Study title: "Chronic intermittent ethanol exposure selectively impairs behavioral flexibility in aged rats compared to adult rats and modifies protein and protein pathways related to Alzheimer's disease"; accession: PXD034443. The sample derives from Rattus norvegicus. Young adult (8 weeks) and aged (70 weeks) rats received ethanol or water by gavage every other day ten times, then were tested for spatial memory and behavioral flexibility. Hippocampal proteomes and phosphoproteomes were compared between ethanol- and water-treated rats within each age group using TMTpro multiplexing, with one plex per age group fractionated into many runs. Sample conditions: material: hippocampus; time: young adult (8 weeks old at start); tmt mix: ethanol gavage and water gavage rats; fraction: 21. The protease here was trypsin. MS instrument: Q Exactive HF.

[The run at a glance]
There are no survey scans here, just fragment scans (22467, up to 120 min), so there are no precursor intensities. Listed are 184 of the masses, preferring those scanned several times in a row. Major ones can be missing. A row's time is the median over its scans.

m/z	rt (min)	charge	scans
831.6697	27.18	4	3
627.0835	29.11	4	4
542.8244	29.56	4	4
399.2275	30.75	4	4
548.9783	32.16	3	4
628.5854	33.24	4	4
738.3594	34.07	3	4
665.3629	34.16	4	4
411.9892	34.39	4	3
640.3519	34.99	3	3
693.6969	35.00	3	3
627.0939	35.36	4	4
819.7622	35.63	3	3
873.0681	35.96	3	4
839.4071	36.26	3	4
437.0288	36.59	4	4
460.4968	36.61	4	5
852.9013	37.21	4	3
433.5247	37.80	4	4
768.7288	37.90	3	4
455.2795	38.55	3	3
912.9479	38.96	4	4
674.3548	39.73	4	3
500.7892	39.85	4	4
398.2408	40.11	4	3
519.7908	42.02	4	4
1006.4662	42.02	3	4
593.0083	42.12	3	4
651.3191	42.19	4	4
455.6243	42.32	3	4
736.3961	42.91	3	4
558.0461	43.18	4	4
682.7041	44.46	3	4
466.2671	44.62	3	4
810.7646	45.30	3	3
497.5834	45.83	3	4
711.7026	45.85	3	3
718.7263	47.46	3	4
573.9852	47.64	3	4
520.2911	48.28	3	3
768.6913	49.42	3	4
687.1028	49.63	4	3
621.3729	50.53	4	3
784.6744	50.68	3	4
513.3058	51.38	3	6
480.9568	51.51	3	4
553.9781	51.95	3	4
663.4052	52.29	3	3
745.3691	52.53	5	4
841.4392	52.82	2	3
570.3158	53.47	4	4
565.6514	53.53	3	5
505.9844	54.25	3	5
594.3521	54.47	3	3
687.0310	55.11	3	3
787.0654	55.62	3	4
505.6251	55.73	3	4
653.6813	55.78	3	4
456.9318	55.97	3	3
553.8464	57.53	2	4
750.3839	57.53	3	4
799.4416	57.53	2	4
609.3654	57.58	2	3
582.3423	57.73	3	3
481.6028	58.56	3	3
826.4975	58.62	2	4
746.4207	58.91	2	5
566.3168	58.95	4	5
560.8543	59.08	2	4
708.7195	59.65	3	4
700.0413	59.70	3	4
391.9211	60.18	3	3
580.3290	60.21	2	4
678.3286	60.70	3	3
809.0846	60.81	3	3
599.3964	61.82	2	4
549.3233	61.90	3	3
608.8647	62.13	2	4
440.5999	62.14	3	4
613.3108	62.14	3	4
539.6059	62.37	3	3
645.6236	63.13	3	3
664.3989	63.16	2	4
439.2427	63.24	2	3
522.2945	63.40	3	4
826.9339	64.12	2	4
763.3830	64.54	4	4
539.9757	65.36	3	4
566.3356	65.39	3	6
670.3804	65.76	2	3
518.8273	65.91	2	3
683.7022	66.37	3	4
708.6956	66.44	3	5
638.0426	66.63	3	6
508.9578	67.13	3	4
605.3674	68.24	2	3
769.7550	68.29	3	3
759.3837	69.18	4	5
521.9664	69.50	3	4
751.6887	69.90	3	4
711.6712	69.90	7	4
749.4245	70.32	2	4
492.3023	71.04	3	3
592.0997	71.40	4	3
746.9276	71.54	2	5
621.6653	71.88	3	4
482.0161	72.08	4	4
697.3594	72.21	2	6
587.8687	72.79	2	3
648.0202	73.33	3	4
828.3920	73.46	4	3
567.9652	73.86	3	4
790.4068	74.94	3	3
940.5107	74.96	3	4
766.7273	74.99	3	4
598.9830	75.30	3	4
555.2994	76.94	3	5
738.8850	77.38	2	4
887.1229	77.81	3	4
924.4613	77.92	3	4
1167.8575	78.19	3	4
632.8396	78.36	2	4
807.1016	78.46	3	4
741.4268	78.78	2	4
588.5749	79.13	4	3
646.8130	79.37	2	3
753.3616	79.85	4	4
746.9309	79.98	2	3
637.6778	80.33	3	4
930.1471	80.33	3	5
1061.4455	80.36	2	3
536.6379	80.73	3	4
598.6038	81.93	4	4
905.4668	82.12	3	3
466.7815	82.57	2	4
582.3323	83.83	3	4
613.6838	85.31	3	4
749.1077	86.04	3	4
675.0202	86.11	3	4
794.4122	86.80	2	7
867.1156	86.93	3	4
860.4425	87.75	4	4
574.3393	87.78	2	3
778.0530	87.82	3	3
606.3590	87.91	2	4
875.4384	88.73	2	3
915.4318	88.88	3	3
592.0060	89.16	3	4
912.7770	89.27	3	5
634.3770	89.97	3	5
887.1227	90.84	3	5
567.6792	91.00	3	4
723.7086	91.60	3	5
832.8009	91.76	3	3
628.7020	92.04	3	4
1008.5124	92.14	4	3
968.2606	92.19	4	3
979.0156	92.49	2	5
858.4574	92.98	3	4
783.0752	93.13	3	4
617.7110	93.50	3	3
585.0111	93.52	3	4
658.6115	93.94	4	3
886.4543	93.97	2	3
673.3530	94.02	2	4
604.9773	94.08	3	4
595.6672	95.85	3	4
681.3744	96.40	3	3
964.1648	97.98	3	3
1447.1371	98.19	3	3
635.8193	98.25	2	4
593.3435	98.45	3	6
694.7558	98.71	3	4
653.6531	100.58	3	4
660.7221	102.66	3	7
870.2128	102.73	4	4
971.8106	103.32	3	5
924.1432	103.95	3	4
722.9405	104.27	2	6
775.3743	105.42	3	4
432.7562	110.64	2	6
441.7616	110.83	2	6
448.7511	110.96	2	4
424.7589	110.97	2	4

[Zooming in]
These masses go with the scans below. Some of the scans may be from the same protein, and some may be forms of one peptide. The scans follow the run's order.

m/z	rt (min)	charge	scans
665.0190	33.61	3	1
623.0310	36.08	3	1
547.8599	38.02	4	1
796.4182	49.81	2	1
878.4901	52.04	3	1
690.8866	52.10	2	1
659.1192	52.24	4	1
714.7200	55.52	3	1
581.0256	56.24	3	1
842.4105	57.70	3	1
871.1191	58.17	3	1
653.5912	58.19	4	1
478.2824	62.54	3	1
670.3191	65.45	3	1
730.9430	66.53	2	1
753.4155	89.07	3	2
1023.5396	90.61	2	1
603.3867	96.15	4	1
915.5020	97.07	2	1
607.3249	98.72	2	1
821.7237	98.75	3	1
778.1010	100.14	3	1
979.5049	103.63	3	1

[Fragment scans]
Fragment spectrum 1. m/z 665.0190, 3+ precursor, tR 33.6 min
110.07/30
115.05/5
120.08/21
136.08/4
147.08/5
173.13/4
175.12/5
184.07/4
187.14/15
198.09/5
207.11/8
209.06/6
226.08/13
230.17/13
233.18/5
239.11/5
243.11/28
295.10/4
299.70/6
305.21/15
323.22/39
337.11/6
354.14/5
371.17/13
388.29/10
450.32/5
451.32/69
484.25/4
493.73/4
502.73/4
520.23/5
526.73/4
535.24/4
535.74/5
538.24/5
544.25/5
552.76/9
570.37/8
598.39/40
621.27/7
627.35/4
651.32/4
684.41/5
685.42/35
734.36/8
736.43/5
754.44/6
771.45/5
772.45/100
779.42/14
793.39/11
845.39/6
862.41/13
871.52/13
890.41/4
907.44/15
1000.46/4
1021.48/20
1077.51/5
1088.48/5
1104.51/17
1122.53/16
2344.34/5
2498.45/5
Interpretation: NQQITHANNTVSSFK[TMTpro]
Probability: 0.99
Other contenders: -
Protein: Heat shock protein 105 kDa (Hsph1, Q66HA8)
Fragment annotation: 451.32 y1 | 598.39 y2 | 299.70 y2^2 | 685.42 y3 | 772.45 y4 | 871.52 y5 | 243.11 b2 | 371.17 b3 | 484.25 b4 | 793.39 b7 | 907.44 b8 | 1021.48 b9 | 1122.53 b10 | 754.44 y4-H2O | 226.08 b2-NH3 | 354.14 b3-NH3 | 890.41 b8-NH3 | 502.73 b9-NH3^2 | 1104.51 b10-H2O | 552.76 b10-H2O^2 | 239.11 TH internal | 110.07 H immonium | 120.08 F immonium | 305.21 cleaved tag

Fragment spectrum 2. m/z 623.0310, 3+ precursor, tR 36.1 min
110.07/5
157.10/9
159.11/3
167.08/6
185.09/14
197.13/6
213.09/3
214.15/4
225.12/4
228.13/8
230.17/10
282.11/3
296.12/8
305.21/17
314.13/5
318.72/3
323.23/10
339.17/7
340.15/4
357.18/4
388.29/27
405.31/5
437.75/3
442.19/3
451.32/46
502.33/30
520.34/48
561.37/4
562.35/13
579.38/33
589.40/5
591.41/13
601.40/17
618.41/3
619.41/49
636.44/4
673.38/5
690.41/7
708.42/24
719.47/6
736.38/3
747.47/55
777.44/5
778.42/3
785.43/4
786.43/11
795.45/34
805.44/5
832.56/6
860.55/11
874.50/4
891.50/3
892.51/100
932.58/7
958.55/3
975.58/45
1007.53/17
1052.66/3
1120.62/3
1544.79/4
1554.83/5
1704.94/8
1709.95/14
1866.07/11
Interpretation: K[TMTpro]SVQIDPSEQK[TMTpro]
Probability: 0.90
Other contenders: [TMTpro]-KSVQIDPSEQK[TMTpro] (0.10)
Protein: Ankyrin repeat and sterile alpha motif domain-containing protein 1B (Anks1b, P0C6S7)
Fragment annotation under the best match: 451.32 y1 | 579.38 y2 | 708.42 y3 | 795.45 y4 | 892.51 y5 | 1007.53 y6 | 1120.62 y7 | 520.34 b2 | 619.41 b3 | 747.47 b4 | 860.55 b5 | 975.58 b6 | 561.37 y2-H2O | 562.35 y2-NH3 | 690.41 y3-H2O | 777.44 y4-H2O | 778.42 y4-NH3 | 874.50 y5-H2O | 437.75 y5-H2O^2 | 502.33 b2-H2O | 601.40 b3-H2O | 958.55 b6-NH3 | 405.31 a1 | 591.41 a3 | 719.47 a4 | 832.56 a5 | 157.10 PS-CO internal | 167.08 PS-H2O internal | 185.09 PS internal | 213.09 DP internal | 228.13 VQ internal | 296.12 PSE-H2O internal | 314.13 PSE internal | 357.18 QID internal | 442.19 PSEQ internal | 305.21 cleaved tag

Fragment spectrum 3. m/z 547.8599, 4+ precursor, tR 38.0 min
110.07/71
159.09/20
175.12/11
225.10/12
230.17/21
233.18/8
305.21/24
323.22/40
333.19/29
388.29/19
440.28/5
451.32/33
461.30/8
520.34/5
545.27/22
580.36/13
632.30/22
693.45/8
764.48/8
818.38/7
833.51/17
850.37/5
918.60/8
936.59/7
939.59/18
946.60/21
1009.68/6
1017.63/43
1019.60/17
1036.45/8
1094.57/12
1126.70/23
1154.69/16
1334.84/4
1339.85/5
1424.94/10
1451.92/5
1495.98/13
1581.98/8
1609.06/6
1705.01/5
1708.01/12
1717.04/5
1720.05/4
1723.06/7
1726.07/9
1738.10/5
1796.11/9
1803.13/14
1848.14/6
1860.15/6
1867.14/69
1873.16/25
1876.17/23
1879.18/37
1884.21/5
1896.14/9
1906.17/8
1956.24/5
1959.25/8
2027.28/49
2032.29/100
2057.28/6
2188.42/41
Interpretation: [TMTpro]-K[TMTpro]K[TMTpro]PSAALEK[TMTpro]
Probability: 0.90
Other contenders: -
Protein: CXXC-type zinc finger protein 5 (Cxxc5, Q5XIQ3)
Fragment annotation: 451.32 y1 | 580.36 y2 | 693.45 y3 | 764.48 y4 | 1019.60 y7 | 1451.92 y8 | 1424.94 b5 | 1495.98 b6 | 1609.06 b7 | 1738.10 b8 | 2188.42 p | 305.21 cleaved tag

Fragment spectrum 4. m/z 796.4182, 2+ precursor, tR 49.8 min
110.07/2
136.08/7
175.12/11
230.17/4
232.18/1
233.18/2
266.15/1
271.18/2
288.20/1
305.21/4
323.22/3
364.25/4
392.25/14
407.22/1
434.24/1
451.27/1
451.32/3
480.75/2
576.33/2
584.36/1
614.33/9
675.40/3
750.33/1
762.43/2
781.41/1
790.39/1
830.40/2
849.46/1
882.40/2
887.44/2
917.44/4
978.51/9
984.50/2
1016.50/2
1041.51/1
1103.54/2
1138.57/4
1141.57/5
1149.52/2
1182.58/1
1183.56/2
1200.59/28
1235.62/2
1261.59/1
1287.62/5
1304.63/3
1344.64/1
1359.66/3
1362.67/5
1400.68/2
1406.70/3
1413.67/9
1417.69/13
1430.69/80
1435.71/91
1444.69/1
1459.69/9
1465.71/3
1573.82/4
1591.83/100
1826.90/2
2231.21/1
Interpretation: [TMTpro]-SPSVSSEYYIR
Probability: 0.99
Other contenders: -
Protein: non-specific serine/threonine protein kinase (Lmtk3, F1LSB5)
Fragment annotation: 175.12 y1 | 288.20 y2 | 451.27 y3 | 614.33 y4 | 830.40 y6 | 917.44 y7 | 1016.50 y8 | 1103.54 y9 | 1200.59 y10 | 392.25 b1 | 576.33 b3 | 675.40 b4 | 762.43 b5 | 849.46 b6 | 978.51 b7 | 1141.57 b8 | 1304.63 b9 | 271.18 y2-NH3 | 434.24 y3-NH3 | 1182.58 y10-H2O | 1183.56 y10-NH3 | 364.25 a1 | 1591.83 p | 136.08 Y immonium | 305.21 cleaved tag

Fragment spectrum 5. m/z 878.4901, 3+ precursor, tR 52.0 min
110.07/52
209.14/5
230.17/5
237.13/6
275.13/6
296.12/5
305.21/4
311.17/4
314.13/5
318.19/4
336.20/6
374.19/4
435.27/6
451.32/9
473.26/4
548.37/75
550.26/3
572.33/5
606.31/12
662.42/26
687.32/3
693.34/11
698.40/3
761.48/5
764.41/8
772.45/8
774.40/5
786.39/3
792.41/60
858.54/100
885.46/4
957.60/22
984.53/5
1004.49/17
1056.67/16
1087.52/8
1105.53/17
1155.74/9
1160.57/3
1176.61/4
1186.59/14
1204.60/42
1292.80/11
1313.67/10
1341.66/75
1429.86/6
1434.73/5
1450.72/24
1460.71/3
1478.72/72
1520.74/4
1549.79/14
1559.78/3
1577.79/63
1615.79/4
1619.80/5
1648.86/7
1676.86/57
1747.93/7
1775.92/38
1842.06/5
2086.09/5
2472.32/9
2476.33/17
Interpretation: [TMTpro]-GEDSVPDTVHHVVVPVNPK[TMTpro]
Probability: 0.99
Other contenders: -
Protein: ATP-dependent RNA helicase DDX1 (Ddx1, Q641Y8)
Fragment annotation: 451.32 y1 | 548.37 y2 | 662.42 y3 | 761.48 y4 | 858.54 y5 | 957.60 y6 | 1056.67 y7 | 1155.74 y8 | 1292.80 y9 | 1429.86 y10 | 1842.06 y14 | 606.31 b3 | 693.34 b4 | 792.41 b5 | 1004.49 b7 | 1105.53 b8 | 1204.60 b9 | 1341.66 b10 | 1478.72 b11 | 1577.79 b12 | 1676.86 b13 | 1775.92 b14 | 2086.09 b17 | 774.40 b5-H2O | 1087.52 b8-H2O | 1186.59 b9-H2O | 1460.71 b11-H2O | 1559.78 b12-H2O | 764.41 a5 | 1176.61 a9 | 1313.67 a10 | 1450.72 a11 | 1549.79 a12 | 1648.86 a13 | 1747.93 a14 | 209.14 VH-CO internal | 237.13 VH internal | 275.13 HH internal | 296.12 PDT-H2O internal | 311.17 PVN internal | 314.13 PDT internal | 336.20 HVV internal | 374.19 VHH internal | 435.27 HVVV internal | 473.26 VHHV internal | 550.26 PDTVH internal | 687.32 PDTVHH internal | 110.07 H immonium | 305.21 cleaved tag

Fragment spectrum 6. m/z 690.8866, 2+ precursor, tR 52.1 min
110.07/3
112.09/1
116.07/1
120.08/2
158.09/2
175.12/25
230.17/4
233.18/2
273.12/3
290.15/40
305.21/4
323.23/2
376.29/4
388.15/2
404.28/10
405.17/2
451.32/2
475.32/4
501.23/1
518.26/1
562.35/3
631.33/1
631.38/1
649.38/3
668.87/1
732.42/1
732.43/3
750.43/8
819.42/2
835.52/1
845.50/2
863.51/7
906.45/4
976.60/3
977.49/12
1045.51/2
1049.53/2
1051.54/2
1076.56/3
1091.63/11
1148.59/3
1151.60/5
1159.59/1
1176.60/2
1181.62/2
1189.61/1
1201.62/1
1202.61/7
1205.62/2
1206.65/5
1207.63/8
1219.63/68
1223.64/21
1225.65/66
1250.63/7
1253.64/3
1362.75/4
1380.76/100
Interpretation: [TMTpro]-VASSTLLDDR
Probability: 0.99
Other contenders: -
Protein: General vesicular transport factor p115 (Uso1, P41542)
Fragment annotation: 175.12 y1 | 290.15 y2 | 405.17 y3 | 518.26 y4 | 631.33 y5 | 819.42 y7 | 906.45 y8 | 977.49 y9 | 404.28 b1 | 475.32 b2 | 562.35 b3 | 649.38 b4 | 750.43 b5 | 863.51 b6 | 976.60 b7 | 1091.63 b8 | 1206.65 b9 | 158.09 y1-NH3 | 273.12 y2-NH3 | 388.15 y3-NH3 | 501.23 y4-NH3 | 631.38 b4-H2O | 732.42 b5-H2O | 845.50 b6-H2O | 376.29 a1 | 835.52 a6 | 1380.76 p | 112.09 R-NH3 immonium | 305.21 cleaved tag

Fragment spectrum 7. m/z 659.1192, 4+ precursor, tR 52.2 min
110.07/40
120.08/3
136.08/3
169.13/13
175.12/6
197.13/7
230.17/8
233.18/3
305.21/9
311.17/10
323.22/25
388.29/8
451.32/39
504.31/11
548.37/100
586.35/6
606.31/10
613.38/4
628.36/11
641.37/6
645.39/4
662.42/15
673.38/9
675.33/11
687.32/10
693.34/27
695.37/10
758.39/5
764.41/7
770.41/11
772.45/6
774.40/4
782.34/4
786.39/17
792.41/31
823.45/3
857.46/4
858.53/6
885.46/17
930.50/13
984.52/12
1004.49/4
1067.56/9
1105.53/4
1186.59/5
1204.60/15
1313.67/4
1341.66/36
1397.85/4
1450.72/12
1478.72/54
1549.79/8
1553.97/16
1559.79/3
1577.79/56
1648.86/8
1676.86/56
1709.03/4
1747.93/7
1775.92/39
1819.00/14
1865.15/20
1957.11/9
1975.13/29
The same neutral mass as scan 5, in a different charge state and at about the same time. The peaks in common include that scan's b11, b12, b13, b14, y1, y2, y3 and y5.
Interpretation: [TMTpro]-GEDSVPDTVHHVVVPVNPK[TMTpro]
Probability: 0.99
Other contenders: -
Protein: ATP-dependent RNA helicase DDX1 (Ddx1, Q641Y8)
Fragment annotation: 451.32 y1 | 548.37 y2 | 662.42 y3 | 858.53 y5 | 606.31 b3 | 693.34 b4 | 792.41 b5 | 1004.49 b7 | 1105.53 b8 | 1204.60 b9 | 1341.66 b10 | 1478.72 b11 | 1577.79 b12 | 1676.86 b13 | 1775.92 b14 | 645.39 y3-NH3 | 675.33 b4-H2O | 774.40 b5-H2O | 1186.59 b9-H2O | 1559.79 b12-H2O | 764.41 a5 | 1313.67 a10 | 1450.72 a11 | 1549.79 a12 | 1648.86 a13 | 1747.93 a14 | 169.13 VP-CO internal | 197.13 VP internal | 311.17 PVN internal | 687.32 PDTVHH internal | 110.07 H immonium | 305.21 cleaved tag

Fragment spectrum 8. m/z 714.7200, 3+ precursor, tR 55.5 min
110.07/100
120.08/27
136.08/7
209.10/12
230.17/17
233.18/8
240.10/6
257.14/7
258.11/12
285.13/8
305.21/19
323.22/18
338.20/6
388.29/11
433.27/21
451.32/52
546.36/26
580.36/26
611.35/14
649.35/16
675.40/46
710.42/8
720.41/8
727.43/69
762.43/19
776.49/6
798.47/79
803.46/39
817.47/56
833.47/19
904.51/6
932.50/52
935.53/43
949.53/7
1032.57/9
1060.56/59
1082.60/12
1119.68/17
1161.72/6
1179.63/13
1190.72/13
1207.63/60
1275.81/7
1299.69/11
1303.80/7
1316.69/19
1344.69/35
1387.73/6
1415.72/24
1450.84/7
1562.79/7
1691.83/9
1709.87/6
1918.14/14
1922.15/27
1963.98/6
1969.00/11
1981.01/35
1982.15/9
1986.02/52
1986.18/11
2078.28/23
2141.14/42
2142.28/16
Interpretation: [TMTpro]-QLEQEQFHAFEK[TMTpro]
Probability: 0.99
Other contenders: -
Protein: STAM-binding protein (Stambp, Q8R424)
Fragment annotation: 451.32 y1 | 580.36 y2 | 727.43 y3 | 798.47 y4 | 935.53 y5 | 1082.60 y6 | 1709.87 y11 | 433.27 b1 | 546.36 b2 | 675.40 b3 | 803.46 b4 | 932.50 b5 | 1060.56 b6 | 1207.63 b7 | 1344.69 b8 | 1415.72 b9 | 1562.79 b10 | 1691.83 b11 | 904.51 a5 | 1032.57 a6 | 1179.63 a7 | 1316.69 a8 | 1387.73 a9 | 209.10 HA internal | 240.10 EQ-H2O internal | 257.14 FH-CO internal | 258.11 EQ internal | 285.13 FH internal | 110.07 H immonium | 120.08 F immonium | 305.21 cleaved tag

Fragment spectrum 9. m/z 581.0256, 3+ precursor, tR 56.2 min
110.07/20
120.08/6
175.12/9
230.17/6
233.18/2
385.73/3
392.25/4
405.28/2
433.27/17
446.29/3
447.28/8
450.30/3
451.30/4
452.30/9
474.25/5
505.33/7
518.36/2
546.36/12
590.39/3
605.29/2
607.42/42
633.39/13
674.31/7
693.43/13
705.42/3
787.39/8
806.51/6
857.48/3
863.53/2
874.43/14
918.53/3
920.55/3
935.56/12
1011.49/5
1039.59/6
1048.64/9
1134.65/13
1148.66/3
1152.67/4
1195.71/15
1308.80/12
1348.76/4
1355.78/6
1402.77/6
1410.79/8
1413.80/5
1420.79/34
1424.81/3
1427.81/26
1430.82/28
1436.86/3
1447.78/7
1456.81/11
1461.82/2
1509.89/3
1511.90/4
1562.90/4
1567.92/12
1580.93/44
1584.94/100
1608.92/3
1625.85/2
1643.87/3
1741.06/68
Interpretation: [TMTpro]-QIFLGGVDK[TMTpro]R
Probability: 0.99
Other contenders: -
Protein: ADP/ATP translocase 2 (Slc25a5, Q09073)
Fragment annotation: 175.12 y1 | 607.42 y2 | 935.56 y6 | 1048.64 y7 | 1195.71 y8 | 1308.80 y9 | 433.27 b1 | 546.36 b2 | 693.43 b3 | 806.51 b4 | 863.53 b5 | 920.55 b6 | 1134.65 b8 | 590.39 y2-NH3 | 705.42 y3-NH3 | 918.53 y6-NH3 | 405.28 a1 | 518.36 a2 | 1741.06 p | 120.08 F immonium

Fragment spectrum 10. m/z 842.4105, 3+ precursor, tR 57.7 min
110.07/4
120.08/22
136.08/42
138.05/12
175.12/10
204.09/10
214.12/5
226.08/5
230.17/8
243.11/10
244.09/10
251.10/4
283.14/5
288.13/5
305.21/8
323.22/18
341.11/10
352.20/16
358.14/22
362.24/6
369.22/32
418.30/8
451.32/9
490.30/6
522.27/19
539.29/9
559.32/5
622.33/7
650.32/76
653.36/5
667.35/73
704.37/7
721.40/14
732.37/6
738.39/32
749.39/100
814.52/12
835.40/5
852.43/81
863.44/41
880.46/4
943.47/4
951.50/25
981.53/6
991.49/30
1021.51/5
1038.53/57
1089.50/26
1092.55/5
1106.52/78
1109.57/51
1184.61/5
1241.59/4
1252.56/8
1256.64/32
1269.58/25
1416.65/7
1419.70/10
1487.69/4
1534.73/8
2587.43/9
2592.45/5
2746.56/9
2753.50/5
Interpretation: [TMTpro]-GC[Carbamidomethyl]QVNQDYFASVNAPSNPPR
Probability: 0.99
Other contenders: -
Protein: General vesicular transport factor p115 (Uso1, P41542)
Fragment annotation: 175.12 y1 | 369.22 y3 | 667.35 y6 | 738.39 y7 | 852.43 y8 | 951.50 y9 | 1038.53 y10 | 1109.57 y11 | 1256.64 y12 | 1419.70 y13 | 1534.73 y14 | 362.24 b1 | 522.27 b2 | 650.32 b3 | 749.39 b4 | 863.44 b5 | 991.49 b6 | 1106.52 b7 | 1269.58 b8 | 1416.65 b9 | 1487.69 b10 | 352.20 y3-NH3 | 835.40 y8-NH3 | 1021.51 y10-NH3 | 1092.55 y11-NH3 | 732.37 b4-NH3 | 1089.50 b7-NH3 | 1252.56 b8-NH3 | 622.33 a3 | 721.40 a4 | 1241.59 a8 | 214.12 VN internal | 243.11 NQ internal | 244.09 QD internal | 358.14 NQD internal | 120.08 F immonium | 136.08 Y immonium | 305.21 cleaved tag

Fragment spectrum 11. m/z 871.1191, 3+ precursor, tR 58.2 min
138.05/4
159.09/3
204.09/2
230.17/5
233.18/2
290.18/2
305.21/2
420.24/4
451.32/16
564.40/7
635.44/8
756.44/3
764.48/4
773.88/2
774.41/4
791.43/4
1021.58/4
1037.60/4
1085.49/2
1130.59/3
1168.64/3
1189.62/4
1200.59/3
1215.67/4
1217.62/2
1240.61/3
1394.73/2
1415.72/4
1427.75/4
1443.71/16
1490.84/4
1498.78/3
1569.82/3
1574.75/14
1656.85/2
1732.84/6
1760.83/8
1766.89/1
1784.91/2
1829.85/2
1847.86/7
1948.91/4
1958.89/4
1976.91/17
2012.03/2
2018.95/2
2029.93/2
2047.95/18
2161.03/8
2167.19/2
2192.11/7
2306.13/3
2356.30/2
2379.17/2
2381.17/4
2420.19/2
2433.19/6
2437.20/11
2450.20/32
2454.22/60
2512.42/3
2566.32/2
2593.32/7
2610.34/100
Interpretation: [TMTpro]-DNTRPGANSPEMWSEAIK[TMTpro]
Probability: 0.99
Other contenders: -
Protein: ATP-dependent RNA helicase DDX1 (Ddx1, Q641Y8)
Fragment annotation: 451.32 y1 | 564.40 y2 | 635.44 y3 | 764.48 y4 | 1037.60 y6 | 1168.64 y7 | 1394.73 y9 | 2192.11 y17 | 420.24 b1 | 791.43 b4 | 1130.59 b8 | 1217.62 b9 | 1443.71 b11 | 1574.75 b12 | 1760.83 b13 | 1847.86 b14 | 1976.91 b15 | 2047.95 b16 | 2161.03 b17 | 774.41 b4-NH3 | 1200.59 b9-NH3 | 1829.85 b14-H2O | 1958.89 b15-H2O | 2029.93 b16-H2O | 1189.62 a9 | 1415.72 a11 | 1732.84 a13 | 1948.91 a15 | 159.09 W immonium | 305.21 cleaved tag

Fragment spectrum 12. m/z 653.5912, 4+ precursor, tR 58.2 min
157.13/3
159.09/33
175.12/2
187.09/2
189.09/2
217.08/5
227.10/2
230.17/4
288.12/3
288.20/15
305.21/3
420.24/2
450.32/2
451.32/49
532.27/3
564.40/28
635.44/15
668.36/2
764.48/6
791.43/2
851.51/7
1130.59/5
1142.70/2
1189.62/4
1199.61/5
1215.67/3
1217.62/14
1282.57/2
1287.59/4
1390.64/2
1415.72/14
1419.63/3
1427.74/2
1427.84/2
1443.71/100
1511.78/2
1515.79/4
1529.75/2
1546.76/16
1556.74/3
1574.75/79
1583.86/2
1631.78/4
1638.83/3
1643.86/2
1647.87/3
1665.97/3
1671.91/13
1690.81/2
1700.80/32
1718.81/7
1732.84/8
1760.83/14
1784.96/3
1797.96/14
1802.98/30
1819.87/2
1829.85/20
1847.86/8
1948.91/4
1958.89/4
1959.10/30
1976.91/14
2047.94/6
Same neutral mass as scan 11, in a different charge state and at about the same time. The peaks in common include that scan's b13, b14, b15, b16, y1, y2, y3 and y4.
Interpretation: [TMTpro]-DNTRPGANSPEMWSEAIK[TMTpro]
Probability: 0.99
Other contenders: -
Protein: ATP-dependent RNA helicase DDX1 (Ddx1, Q641Y8)
Fragment annotation: 451.32 y1 | 564.40 y2 | 635.44 y3 | 764.48 y4 | 851.51 y5 | 420.24 b1 | 791.43 b4 | 1130.59 b8 | 1217.62 b9 | 1443.71 b11 | 1574.75 b12 | 1760.83 b13 | 1847.86 b14 | 1976.91 b15 | 2047.94 b16 | 1199.61 b9-H2O | 1556.74 b12-H2O | 1829.85 b14-H2O | 1958.89 b15-H2O | 1189.62 a9 | 1415.72 a11 | 1546.76 a12 | 1732.84 a13 | 1819.87 a14 | 1948.91 a15 | 189.09 SE-CO internal | 217.08 SE internal | 227.10 PE internal | 288.12 SEA internal | 159.09 W immonium | 305.21 cleaved tag
Further peaks fit a co-eluting peptide: [TMTpro]-AYEVLK[TMTpro]DEDLR [z=3] - 175.12 y1 | 288.20 y2 | 532.27 y4 | 668.36 b3 | 1427.84 b7 | 1583.86 y10 | 1671.91 b9

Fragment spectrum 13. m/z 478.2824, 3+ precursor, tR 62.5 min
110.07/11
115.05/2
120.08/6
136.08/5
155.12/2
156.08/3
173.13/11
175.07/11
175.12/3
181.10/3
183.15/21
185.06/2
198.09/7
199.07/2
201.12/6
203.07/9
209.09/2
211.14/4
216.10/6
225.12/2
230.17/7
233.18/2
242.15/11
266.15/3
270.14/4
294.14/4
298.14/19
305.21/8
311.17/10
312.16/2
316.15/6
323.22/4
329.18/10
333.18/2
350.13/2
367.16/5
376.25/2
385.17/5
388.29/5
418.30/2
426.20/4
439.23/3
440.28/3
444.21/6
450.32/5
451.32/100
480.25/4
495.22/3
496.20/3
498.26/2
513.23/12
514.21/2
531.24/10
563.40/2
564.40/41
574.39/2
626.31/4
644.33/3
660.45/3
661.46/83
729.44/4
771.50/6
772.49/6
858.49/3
Interpretation: DSLQSLQPLK[TMTpro]
Probability: 0.99
Other contenders: -
Protein: Signal-induced proliferation-associated 1 like 3 (Sipa1l3, F1LYG2)
Fragment annotation: 451.32 y1 | 564.40 y2 | 661.46 y3 | 203.07 b2 | 316.15 b3 | 444.21 b4 | 531.24 b5 | 644.33 b6 | 771.50 y4-H2O | 772.49 y4-NH3 | 185.06 b2-H2O | 298.14 b3-H2O | 426.20 b4-H2O | 513.23 b5-H2O | 514.21 b5-NH3 | 626.31 b6-H2O | 175.07 a2 | 173.13 SL-CO internal | 183.15 PL-CO internal | 198.09 QS-H2O internal | 201.12 SL internal | 211.14 PL internal | 216.10 QS internal | 242.15 LQ internal | 311.17 SLQ-H2O internal | 329.18 SLQ internal | 305.21 cleaved tag

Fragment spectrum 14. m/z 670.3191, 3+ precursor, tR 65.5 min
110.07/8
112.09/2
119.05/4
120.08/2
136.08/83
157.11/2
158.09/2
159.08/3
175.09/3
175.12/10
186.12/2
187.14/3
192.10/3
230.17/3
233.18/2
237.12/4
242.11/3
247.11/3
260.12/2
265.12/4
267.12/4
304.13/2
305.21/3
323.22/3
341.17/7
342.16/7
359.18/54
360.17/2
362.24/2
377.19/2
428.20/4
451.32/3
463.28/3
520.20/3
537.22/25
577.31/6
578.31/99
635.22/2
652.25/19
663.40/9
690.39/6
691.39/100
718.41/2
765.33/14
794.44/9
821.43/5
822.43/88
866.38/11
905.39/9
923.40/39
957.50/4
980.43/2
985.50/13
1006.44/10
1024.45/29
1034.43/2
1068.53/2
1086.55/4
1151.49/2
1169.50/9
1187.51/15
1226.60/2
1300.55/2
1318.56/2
Interpretation: [TMTpro]-GTDIMYTGTLDC[Carbamidomethyl]W[Oxidation]R
Probability: 0.90
Other contenders: -
Protein: ADP/ATP translocase 2 (Slc25a5, Q09073)
Fragment annotation: 175.12 y1 | 377.19 y2 | 537.22 y3 | 652.25 y4 | 765.33 y5 | 866.38 y6 | 923.40 y7 | 1024.45 y8 | 1187.51 y9 | 1318.56 y10 | 362.24 b1 | 463.28 b2 | 578.31 b3 | 691.39 b4 | 822.43 b5 | 985.50 b6 | 1086.55 b7 | 157.11 y1-H2O | 158.09 y1-NH3 | 359.18 y2-H2O | 360.17 y2-NH3 | 520.20 y3-NH3 | 635.22 y4-NH3 | 905.39 y7-H2O | 1006.44 y8-H2O | 1169.50 y9-H2O | 1300.55 y10-H2O | 1068.53 b7-H2O | 1226.60 b9-H2O | 663.40 a4 | 794.44 a5 | 957.50 a6 | 159.08 TG internal | 237.12 YT-CO internal | 242.11 TGT-H2O internal | 247.11 YT-H2O internal | 260.12 TGT internal | 265.12 YT internal | 112.09 R-NH3 immonium | 136.08 Y immonium | 305.21 cleaved tag

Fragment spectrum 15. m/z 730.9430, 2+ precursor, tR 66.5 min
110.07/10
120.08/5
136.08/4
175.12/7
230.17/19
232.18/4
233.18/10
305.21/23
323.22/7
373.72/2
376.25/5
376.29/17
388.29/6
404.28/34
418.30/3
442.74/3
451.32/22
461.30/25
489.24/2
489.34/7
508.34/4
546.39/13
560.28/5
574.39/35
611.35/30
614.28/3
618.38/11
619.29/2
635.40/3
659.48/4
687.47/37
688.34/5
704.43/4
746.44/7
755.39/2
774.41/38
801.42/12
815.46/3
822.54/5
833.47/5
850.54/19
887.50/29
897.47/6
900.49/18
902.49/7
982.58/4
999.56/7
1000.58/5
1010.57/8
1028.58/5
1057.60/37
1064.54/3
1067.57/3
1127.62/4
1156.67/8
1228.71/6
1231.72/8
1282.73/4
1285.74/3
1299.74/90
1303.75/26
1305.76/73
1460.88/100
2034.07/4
Interpretation: [TMTpro]-VGILYC[Carbamidomethyl]K[TMTpro]
Probability: 0.99
Other contenders: -
Protein: Signal-induced proliferation-associated 1 like 3 (Sipa1l3, F1LYG2)
Fragment annotation: 451.32 y1 | 611.35 y2 | 774.41 y3 | 887.50 y4 | 1000.58 y5 | 1057.60 y6 | 404.28 b1 | 461.30 b2 | 574.39 b3 | 687.47 b4 | 850.54 b5 | 1010.57 b6 | 376.29 a1 | 546.39 a3 | 659.48 a4 | 822.54 a5 | 982.58 a6 | 1460.88 p | 136.08 Y immonium | 305.21 cleaved tag

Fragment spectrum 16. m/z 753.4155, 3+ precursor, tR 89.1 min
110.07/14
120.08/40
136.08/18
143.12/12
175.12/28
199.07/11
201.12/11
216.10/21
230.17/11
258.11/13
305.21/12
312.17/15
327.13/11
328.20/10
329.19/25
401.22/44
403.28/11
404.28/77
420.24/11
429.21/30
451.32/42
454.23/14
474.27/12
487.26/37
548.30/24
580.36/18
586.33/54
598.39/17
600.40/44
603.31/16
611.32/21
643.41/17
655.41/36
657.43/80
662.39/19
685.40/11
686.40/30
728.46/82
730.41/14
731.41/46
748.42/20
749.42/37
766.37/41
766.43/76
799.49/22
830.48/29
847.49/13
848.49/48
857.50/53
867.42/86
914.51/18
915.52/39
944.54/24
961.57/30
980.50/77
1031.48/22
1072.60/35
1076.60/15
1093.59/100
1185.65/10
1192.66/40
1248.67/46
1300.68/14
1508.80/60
Interpretation: [TMTpro]-DQLSVLDNGVDIVVGTPGR
Probability: 0.90
Other contenders: -
Protein: ATP-dependent RNA helicase DDX1 (Ddx1, Q641Y8)
Fragment annotation: 175.12 y1 | 329.19 y3 | 487.26 y5 | 586.33 y6 | 685.40 y7 | 420.24 b1 | 548.30 b2 | 748.42 b4 | 847.49 b5 | 312.17 y3-NH3 | 730.41 b4-H2O | 305.21 cleaved tag

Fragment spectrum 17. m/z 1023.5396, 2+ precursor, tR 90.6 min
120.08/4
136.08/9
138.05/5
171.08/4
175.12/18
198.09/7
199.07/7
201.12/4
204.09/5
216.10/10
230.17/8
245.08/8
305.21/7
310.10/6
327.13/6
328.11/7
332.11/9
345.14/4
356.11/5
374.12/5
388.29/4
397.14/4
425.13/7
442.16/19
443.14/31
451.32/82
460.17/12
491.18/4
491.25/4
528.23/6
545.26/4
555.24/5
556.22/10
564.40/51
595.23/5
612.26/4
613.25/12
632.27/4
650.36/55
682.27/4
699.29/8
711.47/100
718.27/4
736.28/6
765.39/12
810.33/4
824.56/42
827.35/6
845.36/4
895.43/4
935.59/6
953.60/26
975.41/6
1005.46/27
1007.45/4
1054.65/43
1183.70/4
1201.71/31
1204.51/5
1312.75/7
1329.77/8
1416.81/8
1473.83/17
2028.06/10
Interpretation: QSEDLGSQFTEIFIK[TMTpro]
Probability: 0.99
Other contenders: -
Protein: General vesicular transport factor p115 (Uso1, P41542)
Fragment annotation: 451.32 y1 | 564.40 y2 | 711.47 y3 | 824.56 y4 | 953.60 y5 | 1054.65 y6 | 1201.71 y7 | 1329.77 y8 | 1416.81 y9 | 1473.83 y10 | 216.10 b2 | 345.14 b3 | 460.17 b4 | 845.36 b8 | 935.59 y5-H2O | 1183.70 y7-H2O | 1312.75 y8-NH3 | 198.09 b2-H2O | 199.07 b2-NH3 | 327.13 b3-H2O | 328.11 b3-NH3 | 442.16 b4-H2O | 443.14 b4-NH3 | 555.24 b5-H2O | 556.22 b5-NH3 | 612.26 b6-H2O | 613.25 b6-NH3 | 699.29 b7-H2O | 827.35 b8-H2O | 975.41 b9-NH3 | 1204.51 b11-H2O | 245.08 ED internal | 332.11 SED internal | 491.25 FTEI internal | 120.08 F immonium | 305.21 cleaved tag

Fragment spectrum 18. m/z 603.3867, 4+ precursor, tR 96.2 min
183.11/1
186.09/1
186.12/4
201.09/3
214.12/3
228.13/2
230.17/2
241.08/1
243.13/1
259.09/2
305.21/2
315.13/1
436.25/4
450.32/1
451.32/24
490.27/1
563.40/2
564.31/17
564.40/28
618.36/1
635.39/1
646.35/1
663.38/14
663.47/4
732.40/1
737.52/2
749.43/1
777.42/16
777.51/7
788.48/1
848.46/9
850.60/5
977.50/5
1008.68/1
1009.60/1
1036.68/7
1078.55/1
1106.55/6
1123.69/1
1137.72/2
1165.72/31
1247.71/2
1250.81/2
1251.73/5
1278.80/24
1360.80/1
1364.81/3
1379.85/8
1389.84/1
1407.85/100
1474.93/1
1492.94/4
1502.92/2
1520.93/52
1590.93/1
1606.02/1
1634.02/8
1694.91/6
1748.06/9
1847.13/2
Interpretation: [TMTpro]-K[TMTpro]IWELELINVLK[TMTpro]
Probability: 0.99
Other contenders: -
Protein: Ankyrin repeat and sterile alpha motif domain-containing protein 1B (Anks1b, P0C6S7)
Fragment annotation: 451.32 y1 | 564.40 y2 | 663.47 y3 | 777.51 y4 | 737.52 b1 | 850.60 b2 | 1036.68 b3 | 1165.72 b4 | 1278.80 b5 | 1407.85 b6 | 1520.93 b7 | 1634.02 b8 | 1748.06 b9 | 1847.13 b10 | 1389.84 b6-H2O | 1502.92 b7-H2O | 1008.68 a3 | 1137.72 a4 | 1250.81 a5 | 1379.85 a6 | 1492.94 a7 | 1606.02 a8 | 186.12 NV-CO internal | 214.12 NV internal | 228.13 IN internal | 243.13 EL internal | 305.21 cleaved tag

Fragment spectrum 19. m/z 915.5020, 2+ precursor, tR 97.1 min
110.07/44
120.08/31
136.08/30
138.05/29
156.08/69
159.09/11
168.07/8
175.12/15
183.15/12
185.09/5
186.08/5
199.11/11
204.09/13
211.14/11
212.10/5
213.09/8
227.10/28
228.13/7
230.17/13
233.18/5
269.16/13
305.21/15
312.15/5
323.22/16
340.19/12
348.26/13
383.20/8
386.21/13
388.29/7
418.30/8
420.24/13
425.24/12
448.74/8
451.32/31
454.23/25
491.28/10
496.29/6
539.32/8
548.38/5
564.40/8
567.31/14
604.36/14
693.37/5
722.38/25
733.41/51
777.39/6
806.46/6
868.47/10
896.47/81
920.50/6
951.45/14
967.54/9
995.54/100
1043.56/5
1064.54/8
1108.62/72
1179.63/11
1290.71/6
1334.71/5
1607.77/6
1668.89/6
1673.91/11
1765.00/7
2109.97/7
Interpretation: [TMTpro]-DALEYVIPELNIH
Probability: 0.99
Other contenders: -
Protein: Signal-induced proliferation-associated 1 like 3 (Sipa1l3, F1LYG2)
Fragment annotation: 156.08 y1 | 269.16 y2 | 383.20 y3 | 496.29 y4 | 722.38 y6 | 420.24 b1 | 491.28 b2 | 604.36 b3 | 733.41 b4 | 896.47 b5 | 995.54 b6 | 1108.62 b7 | 1334.71 b9 | 868.47 a5 | 967.54 a6 | 183.15 IP-CO internal | 199.11 PE-CO internal | 211.14 IP internal | 227.10 PE internal | 228.13 LN internal | 340.19 IPE internal | 454.23 PELN internal | 567.31 PELNI internal | 110.07 H immonium | 136.08 Y immonium | 305.21 cleaved tag

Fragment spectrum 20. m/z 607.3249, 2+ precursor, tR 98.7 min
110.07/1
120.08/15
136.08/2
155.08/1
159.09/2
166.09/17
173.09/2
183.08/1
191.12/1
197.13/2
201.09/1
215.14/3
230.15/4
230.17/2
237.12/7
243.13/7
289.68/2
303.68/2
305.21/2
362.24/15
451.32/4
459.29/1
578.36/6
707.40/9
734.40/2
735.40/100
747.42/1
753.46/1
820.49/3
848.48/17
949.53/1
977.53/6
Interpretation: [TMTpro]-GPFELEAF
Probability: 0.99
Other contenders: -
Protein: Heat shock protein 105 kDa (Hsph1, Q66HA8)
Fragment annotation: 166.09 y1 | 237.12 y2 | 362.24 b1 | 459.29 b2 | 735.40 b4 | 848.48 b5 | 977.53 b6 | 578.36 a3 | 707.40 a4 | 820.49 a5 | 949.53 a6 | 173.09 EA-CO internal | 183.08 EA-H2O internal | 201.09 EA internal | 215.14 EL-CO internal | 243.13 EL internal | 120.08 F immonium | 305.21 cleaved tag

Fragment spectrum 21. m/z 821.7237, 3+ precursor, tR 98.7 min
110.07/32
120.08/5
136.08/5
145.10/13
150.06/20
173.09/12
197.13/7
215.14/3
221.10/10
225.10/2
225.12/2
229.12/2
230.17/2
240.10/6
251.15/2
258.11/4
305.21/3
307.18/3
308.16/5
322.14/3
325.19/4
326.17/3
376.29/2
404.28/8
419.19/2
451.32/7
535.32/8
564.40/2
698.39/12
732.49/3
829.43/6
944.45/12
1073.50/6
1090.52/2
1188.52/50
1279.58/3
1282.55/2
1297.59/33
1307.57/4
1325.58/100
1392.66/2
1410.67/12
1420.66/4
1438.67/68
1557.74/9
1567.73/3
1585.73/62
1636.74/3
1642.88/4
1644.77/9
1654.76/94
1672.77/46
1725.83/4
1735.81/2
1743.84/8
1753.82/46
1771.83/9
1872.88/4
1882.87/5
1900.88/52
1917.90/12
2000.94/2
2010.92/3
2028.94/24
Interpretation: [TMTpro]-VMYMDEDHLFSVEQITAM
Probability: 0.99
Other contenders: -
Protein: Heat shock protein 105 kDa (Hsph1, Q66HA8)
Fragment annotation: 150.06 y1 | 221.10 y2 | 322.14 y3 | 404.28 b1 | 535.32 b2 | 698.39 b3 | 829.43 b4 | 944.45 b5 | 1073.50 b6 | 1188.52 b7 | 1325.58 b8 | 1438.67 b9 | 1585.73 b10 | 1672.77 b11 | 1771.83 b12 | 1900.88 b13 | 2028.94 b14 | 1307.57 b8-H2O | 1420.66 b9-H2O | 1567.73 b10-H2O | 1654.76 b11-H2O | 1753.82 b12-H2O | 1882.87 b13-H2O | 2010.92 b14-H2O | 376.29 a1 | 1297.59 a8 | 1410.67 a9 | 1557.74 a10 | 1644.77 a11 | 1743.84 a12 | 1872.88 a13 | 2000.94 a14 | 145.10 TA-CO internal | 173.09 TA internal | 197.13 IT-H2O internal | 215.14 IT internal | 229.12 VE internal | 240.10 EQ-H2O internal | 251.15 HL internal | 258.11 EQ internal | 110.07 H immonium | 120.08 F immonium | 136.08 Y immonium | 305.21 cleaved tag

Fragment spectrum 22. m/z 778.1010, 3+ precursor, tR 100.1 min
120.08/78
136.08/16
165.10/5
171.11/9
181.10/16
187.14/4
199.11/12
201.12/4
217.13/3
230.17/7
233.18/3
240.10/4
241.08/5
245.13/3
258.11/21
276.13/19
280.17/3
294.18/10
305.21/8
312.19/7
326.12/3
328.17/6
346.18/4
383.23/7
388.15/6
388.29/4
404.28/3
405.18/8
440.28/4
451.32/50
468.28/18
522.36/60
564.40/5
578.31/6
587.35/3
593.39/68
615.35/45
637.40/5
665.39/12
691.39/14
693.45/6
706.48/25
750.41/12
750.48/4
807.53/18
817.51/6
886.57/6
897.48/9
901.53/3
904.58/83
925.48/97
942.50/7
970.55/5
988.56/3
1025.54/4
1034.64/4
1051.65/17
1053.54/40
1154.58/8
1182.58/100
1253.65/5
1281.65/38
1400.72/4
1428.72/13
Interpretation: [TMTpro]-YFYFQEVFPTLAAK[TMTpro]
Probability: 0.99
Other contenders: -
Protein: Programmed cell death 6-interacting protein (Pdcd6ip, Q9QZA2)
Fragment annotation: 451.32 y1 | 522.36 y2 | 593.39 y3 | 706.48 y4 | 807.53 y5 | 904.58 y6 | 1051.65 y7 | 468.28 b1 | 615.35 b2 | 925.48 b4 | 1053.54 b5 | 1182.58 b6 | 1281.65 b7 | 1428.72 b8 | 886.57 y6-H2O | 440.28 a1 | 587.35 a2 | 750.41 a3 | 897.48 a4 | 1025.54 a5 | 1154.58 a6 | 1253.65 a7 | 1400.72 a8 | 171.11 PT-CO internal | 181.10 PT-H2O internal | 199.11 PT internal | 217.13 FP-CO internal | 240.10 QE-H2O internal | 245.13 FP internal | 258.11 QE internal | 276.13 FQ internal | 294.18 PTL-H2O internal | 312.19 PTL internal | 328.17 FPT-H2O internal | 346.18 FPT internal | 383.23 PTLA internal | 405.18 FQE internal | 120.08 F immonium | 136.08 Y immonium | 305.21 cleaved tag

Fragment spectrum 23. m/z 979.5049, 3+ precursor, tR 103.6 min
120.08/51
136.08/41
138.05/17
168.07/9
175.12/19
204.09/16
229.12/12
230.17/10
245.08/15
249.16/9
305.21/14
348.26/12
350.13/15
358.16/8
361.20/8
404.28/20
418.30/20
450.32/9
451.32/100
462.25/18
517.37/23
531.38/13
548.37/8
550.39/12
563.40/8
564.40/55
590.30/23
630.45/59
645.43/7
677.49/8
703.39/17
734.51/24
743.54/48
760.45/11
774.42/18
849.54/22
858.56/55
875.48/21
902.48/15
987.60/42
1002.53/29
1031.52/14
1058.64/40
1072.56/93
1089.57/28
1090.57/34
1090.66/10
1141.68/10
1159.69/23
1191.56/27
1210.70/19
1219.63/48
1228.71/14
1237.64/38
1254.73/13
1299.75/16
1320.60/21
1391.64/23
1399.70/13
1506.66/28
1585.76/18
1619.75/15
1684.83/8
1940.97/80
Interpretation: [TMTpro]-VLILDEATSALDAEC[Carbamidomethyl]EQALQTWR
Probability: 0.99
Other contenders: -
Protein: Antigen peptide transporter 2 (Tap2, P36372)
Fragment annotation: 175.12 y1 | 361.20 y2 | 462.25 y3 | 590.30 y4 | 703.39 y5 | 774.42 y6 | 902.48 y7 | 1031.52 y8 | 1191.56 y9 | 1320.60 y10 | 1391.64 y11 | 1506.66 y12 | 1619.75 y13 | 404.28 b1 | 517.37 b2 | 630.45 b3 | 743.54 b4 | 858.56 b5 | 987.60 b6 | 1058.64 b7 | 1159.69 b8 | 1141.68 b8-H2O | 1228.71 b9-H2O | 1299.75 b10-H2O | 358.16 LDE internal | 305.21 cleaved tag

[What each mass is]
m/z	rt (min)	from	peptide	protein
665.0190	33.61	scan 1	NQQITHANNTVSSFK[TMTpro]	Hsph1
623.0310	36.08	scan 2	K[TMTpro]SVQIDPSEQK[TMTpro] (site uncertain)	Anks1b
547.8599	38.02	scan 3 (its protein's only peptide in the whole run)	[TMTpro]-K[TMTpro]K[TMTpro]PSAALEK[TMTpro]	Cxxc5 (rests on one peptide)
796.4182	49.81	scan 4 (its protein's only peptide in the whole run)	[TMTpro]-SPSVSSEYYIR	Lmtk3 (rests on one peptide)
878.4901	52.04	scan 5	[TMTpro]-GEDSVPDTVHHVVVPVNPK[TMTpro]	Ddx1
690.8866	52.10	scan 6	[TMTpro]-VASSTLLDDR	Uso1
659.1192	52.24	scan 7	[TMTpro]-GEDSVPDTVHHVVVPVNPK[TMTpro]	Ddx1
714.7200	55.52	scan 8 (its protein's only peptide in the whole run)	[TMTpro]-QLEQEQFHAFEK[TMTpro]	Stambp (rests on one peptide)
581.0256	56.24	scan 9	[TMTpro]-QIFLGGVDK[TMTpro]R	Slc25a5
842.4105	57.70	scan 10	[TMTpro]-GC[Carbamidomethyl]QVNQDYFASVNAPSNPPR	Uso1
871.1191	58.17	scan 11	[TMTpro]-DNTRPGANSPEMWSEAIK[TMTpro]	Ddx1
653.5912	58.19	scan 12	[TMTpro]-DNTRPGANSPEMWSEAIK[TMTpro]	Ddx1
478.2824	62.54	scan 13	DSLQSLQPLK[TMTpro]	Sipa1l3
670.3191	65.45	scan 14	[TMTpro]-GTDIMYTGTLDC[Carbamidomethyl]W[Oxidation]R	Slc25a5
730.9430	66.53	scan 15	[TMTpro]-VGILYC[Carbamidomethyl]K[TMTpro]	Sipa1l3
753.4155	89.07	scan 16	[TMTpro]-DQLSVLDNGVDIVVGTPGR	Ddx1
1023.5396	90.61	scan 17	QSEDLGSQFTEIFIK[TMTpro]	Uso1
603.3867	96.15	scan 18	[TMTpro]-K[TMTpro]IWELELINVLK[TMTpro]	Anks1b
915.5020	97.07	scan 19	[TMTpro]-DALEYVIPELNIH	Sipa1l3
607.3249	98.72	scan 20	[TMTpro]-GPFELEAF	Hsph1
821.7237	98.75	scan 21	[TMTpro]-VMYMDEDHLFSVEQITAM	Hsph1
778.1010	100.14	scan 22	[TMTpro]-YFYFQEVFPTLAAK[TMTpro]	Pdcd6ip
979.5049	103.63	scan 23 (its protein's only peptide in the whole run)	[TMTpro]-VLILDEATSALDAEC[Carbamidomethyl]EQALQTWR	Tap2 (rests on one peptide)

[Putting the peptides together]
- Scans 1, 20 and 21: 3 peptides of Heat shock protein 105 kDa (Hsph1, Q66HA8). These scans cover residues 54-68, 103-120 and 438-445 of its 858 residues.
- Scans 2 and 18: 2 peptides of Ankyrin repeat and sterile alpha motif domain-containing protein 1B (Anks1b, P0C6S7). These scans cover residues 918-929 and 1222-1232 of its 1260 residues.
- Scans 5, 7, 11, 12 and 16: 3 peptides of ATP-dependent RNA helicase DDX1 (Ddx1, Q641Y8). These scans cover residues 331-349, 433-451 and 473-490 of its 740 residues.
- Scans 6, 10 and 17: 3 peptides of General vesicular transport factor p115 (Uso1, P41542). These scans cover residues 30-39, 105-119 and 343-362 of its 959 residues.
- Scans 9 and 14: 2 peptides of ADP/ATP translocase 2 (Slc25a5, Q09073). These scans cover residues 97-106 and 246-259 of its 298 residues.
- Scans 13, 15 and 19: 3 peptides of Signal-induced proliferation-associated 1 like 3 (Sipa1l3, F1LYG2). These scans cover residues 262-271, 578-590 and 619-625 of its 1776 residues.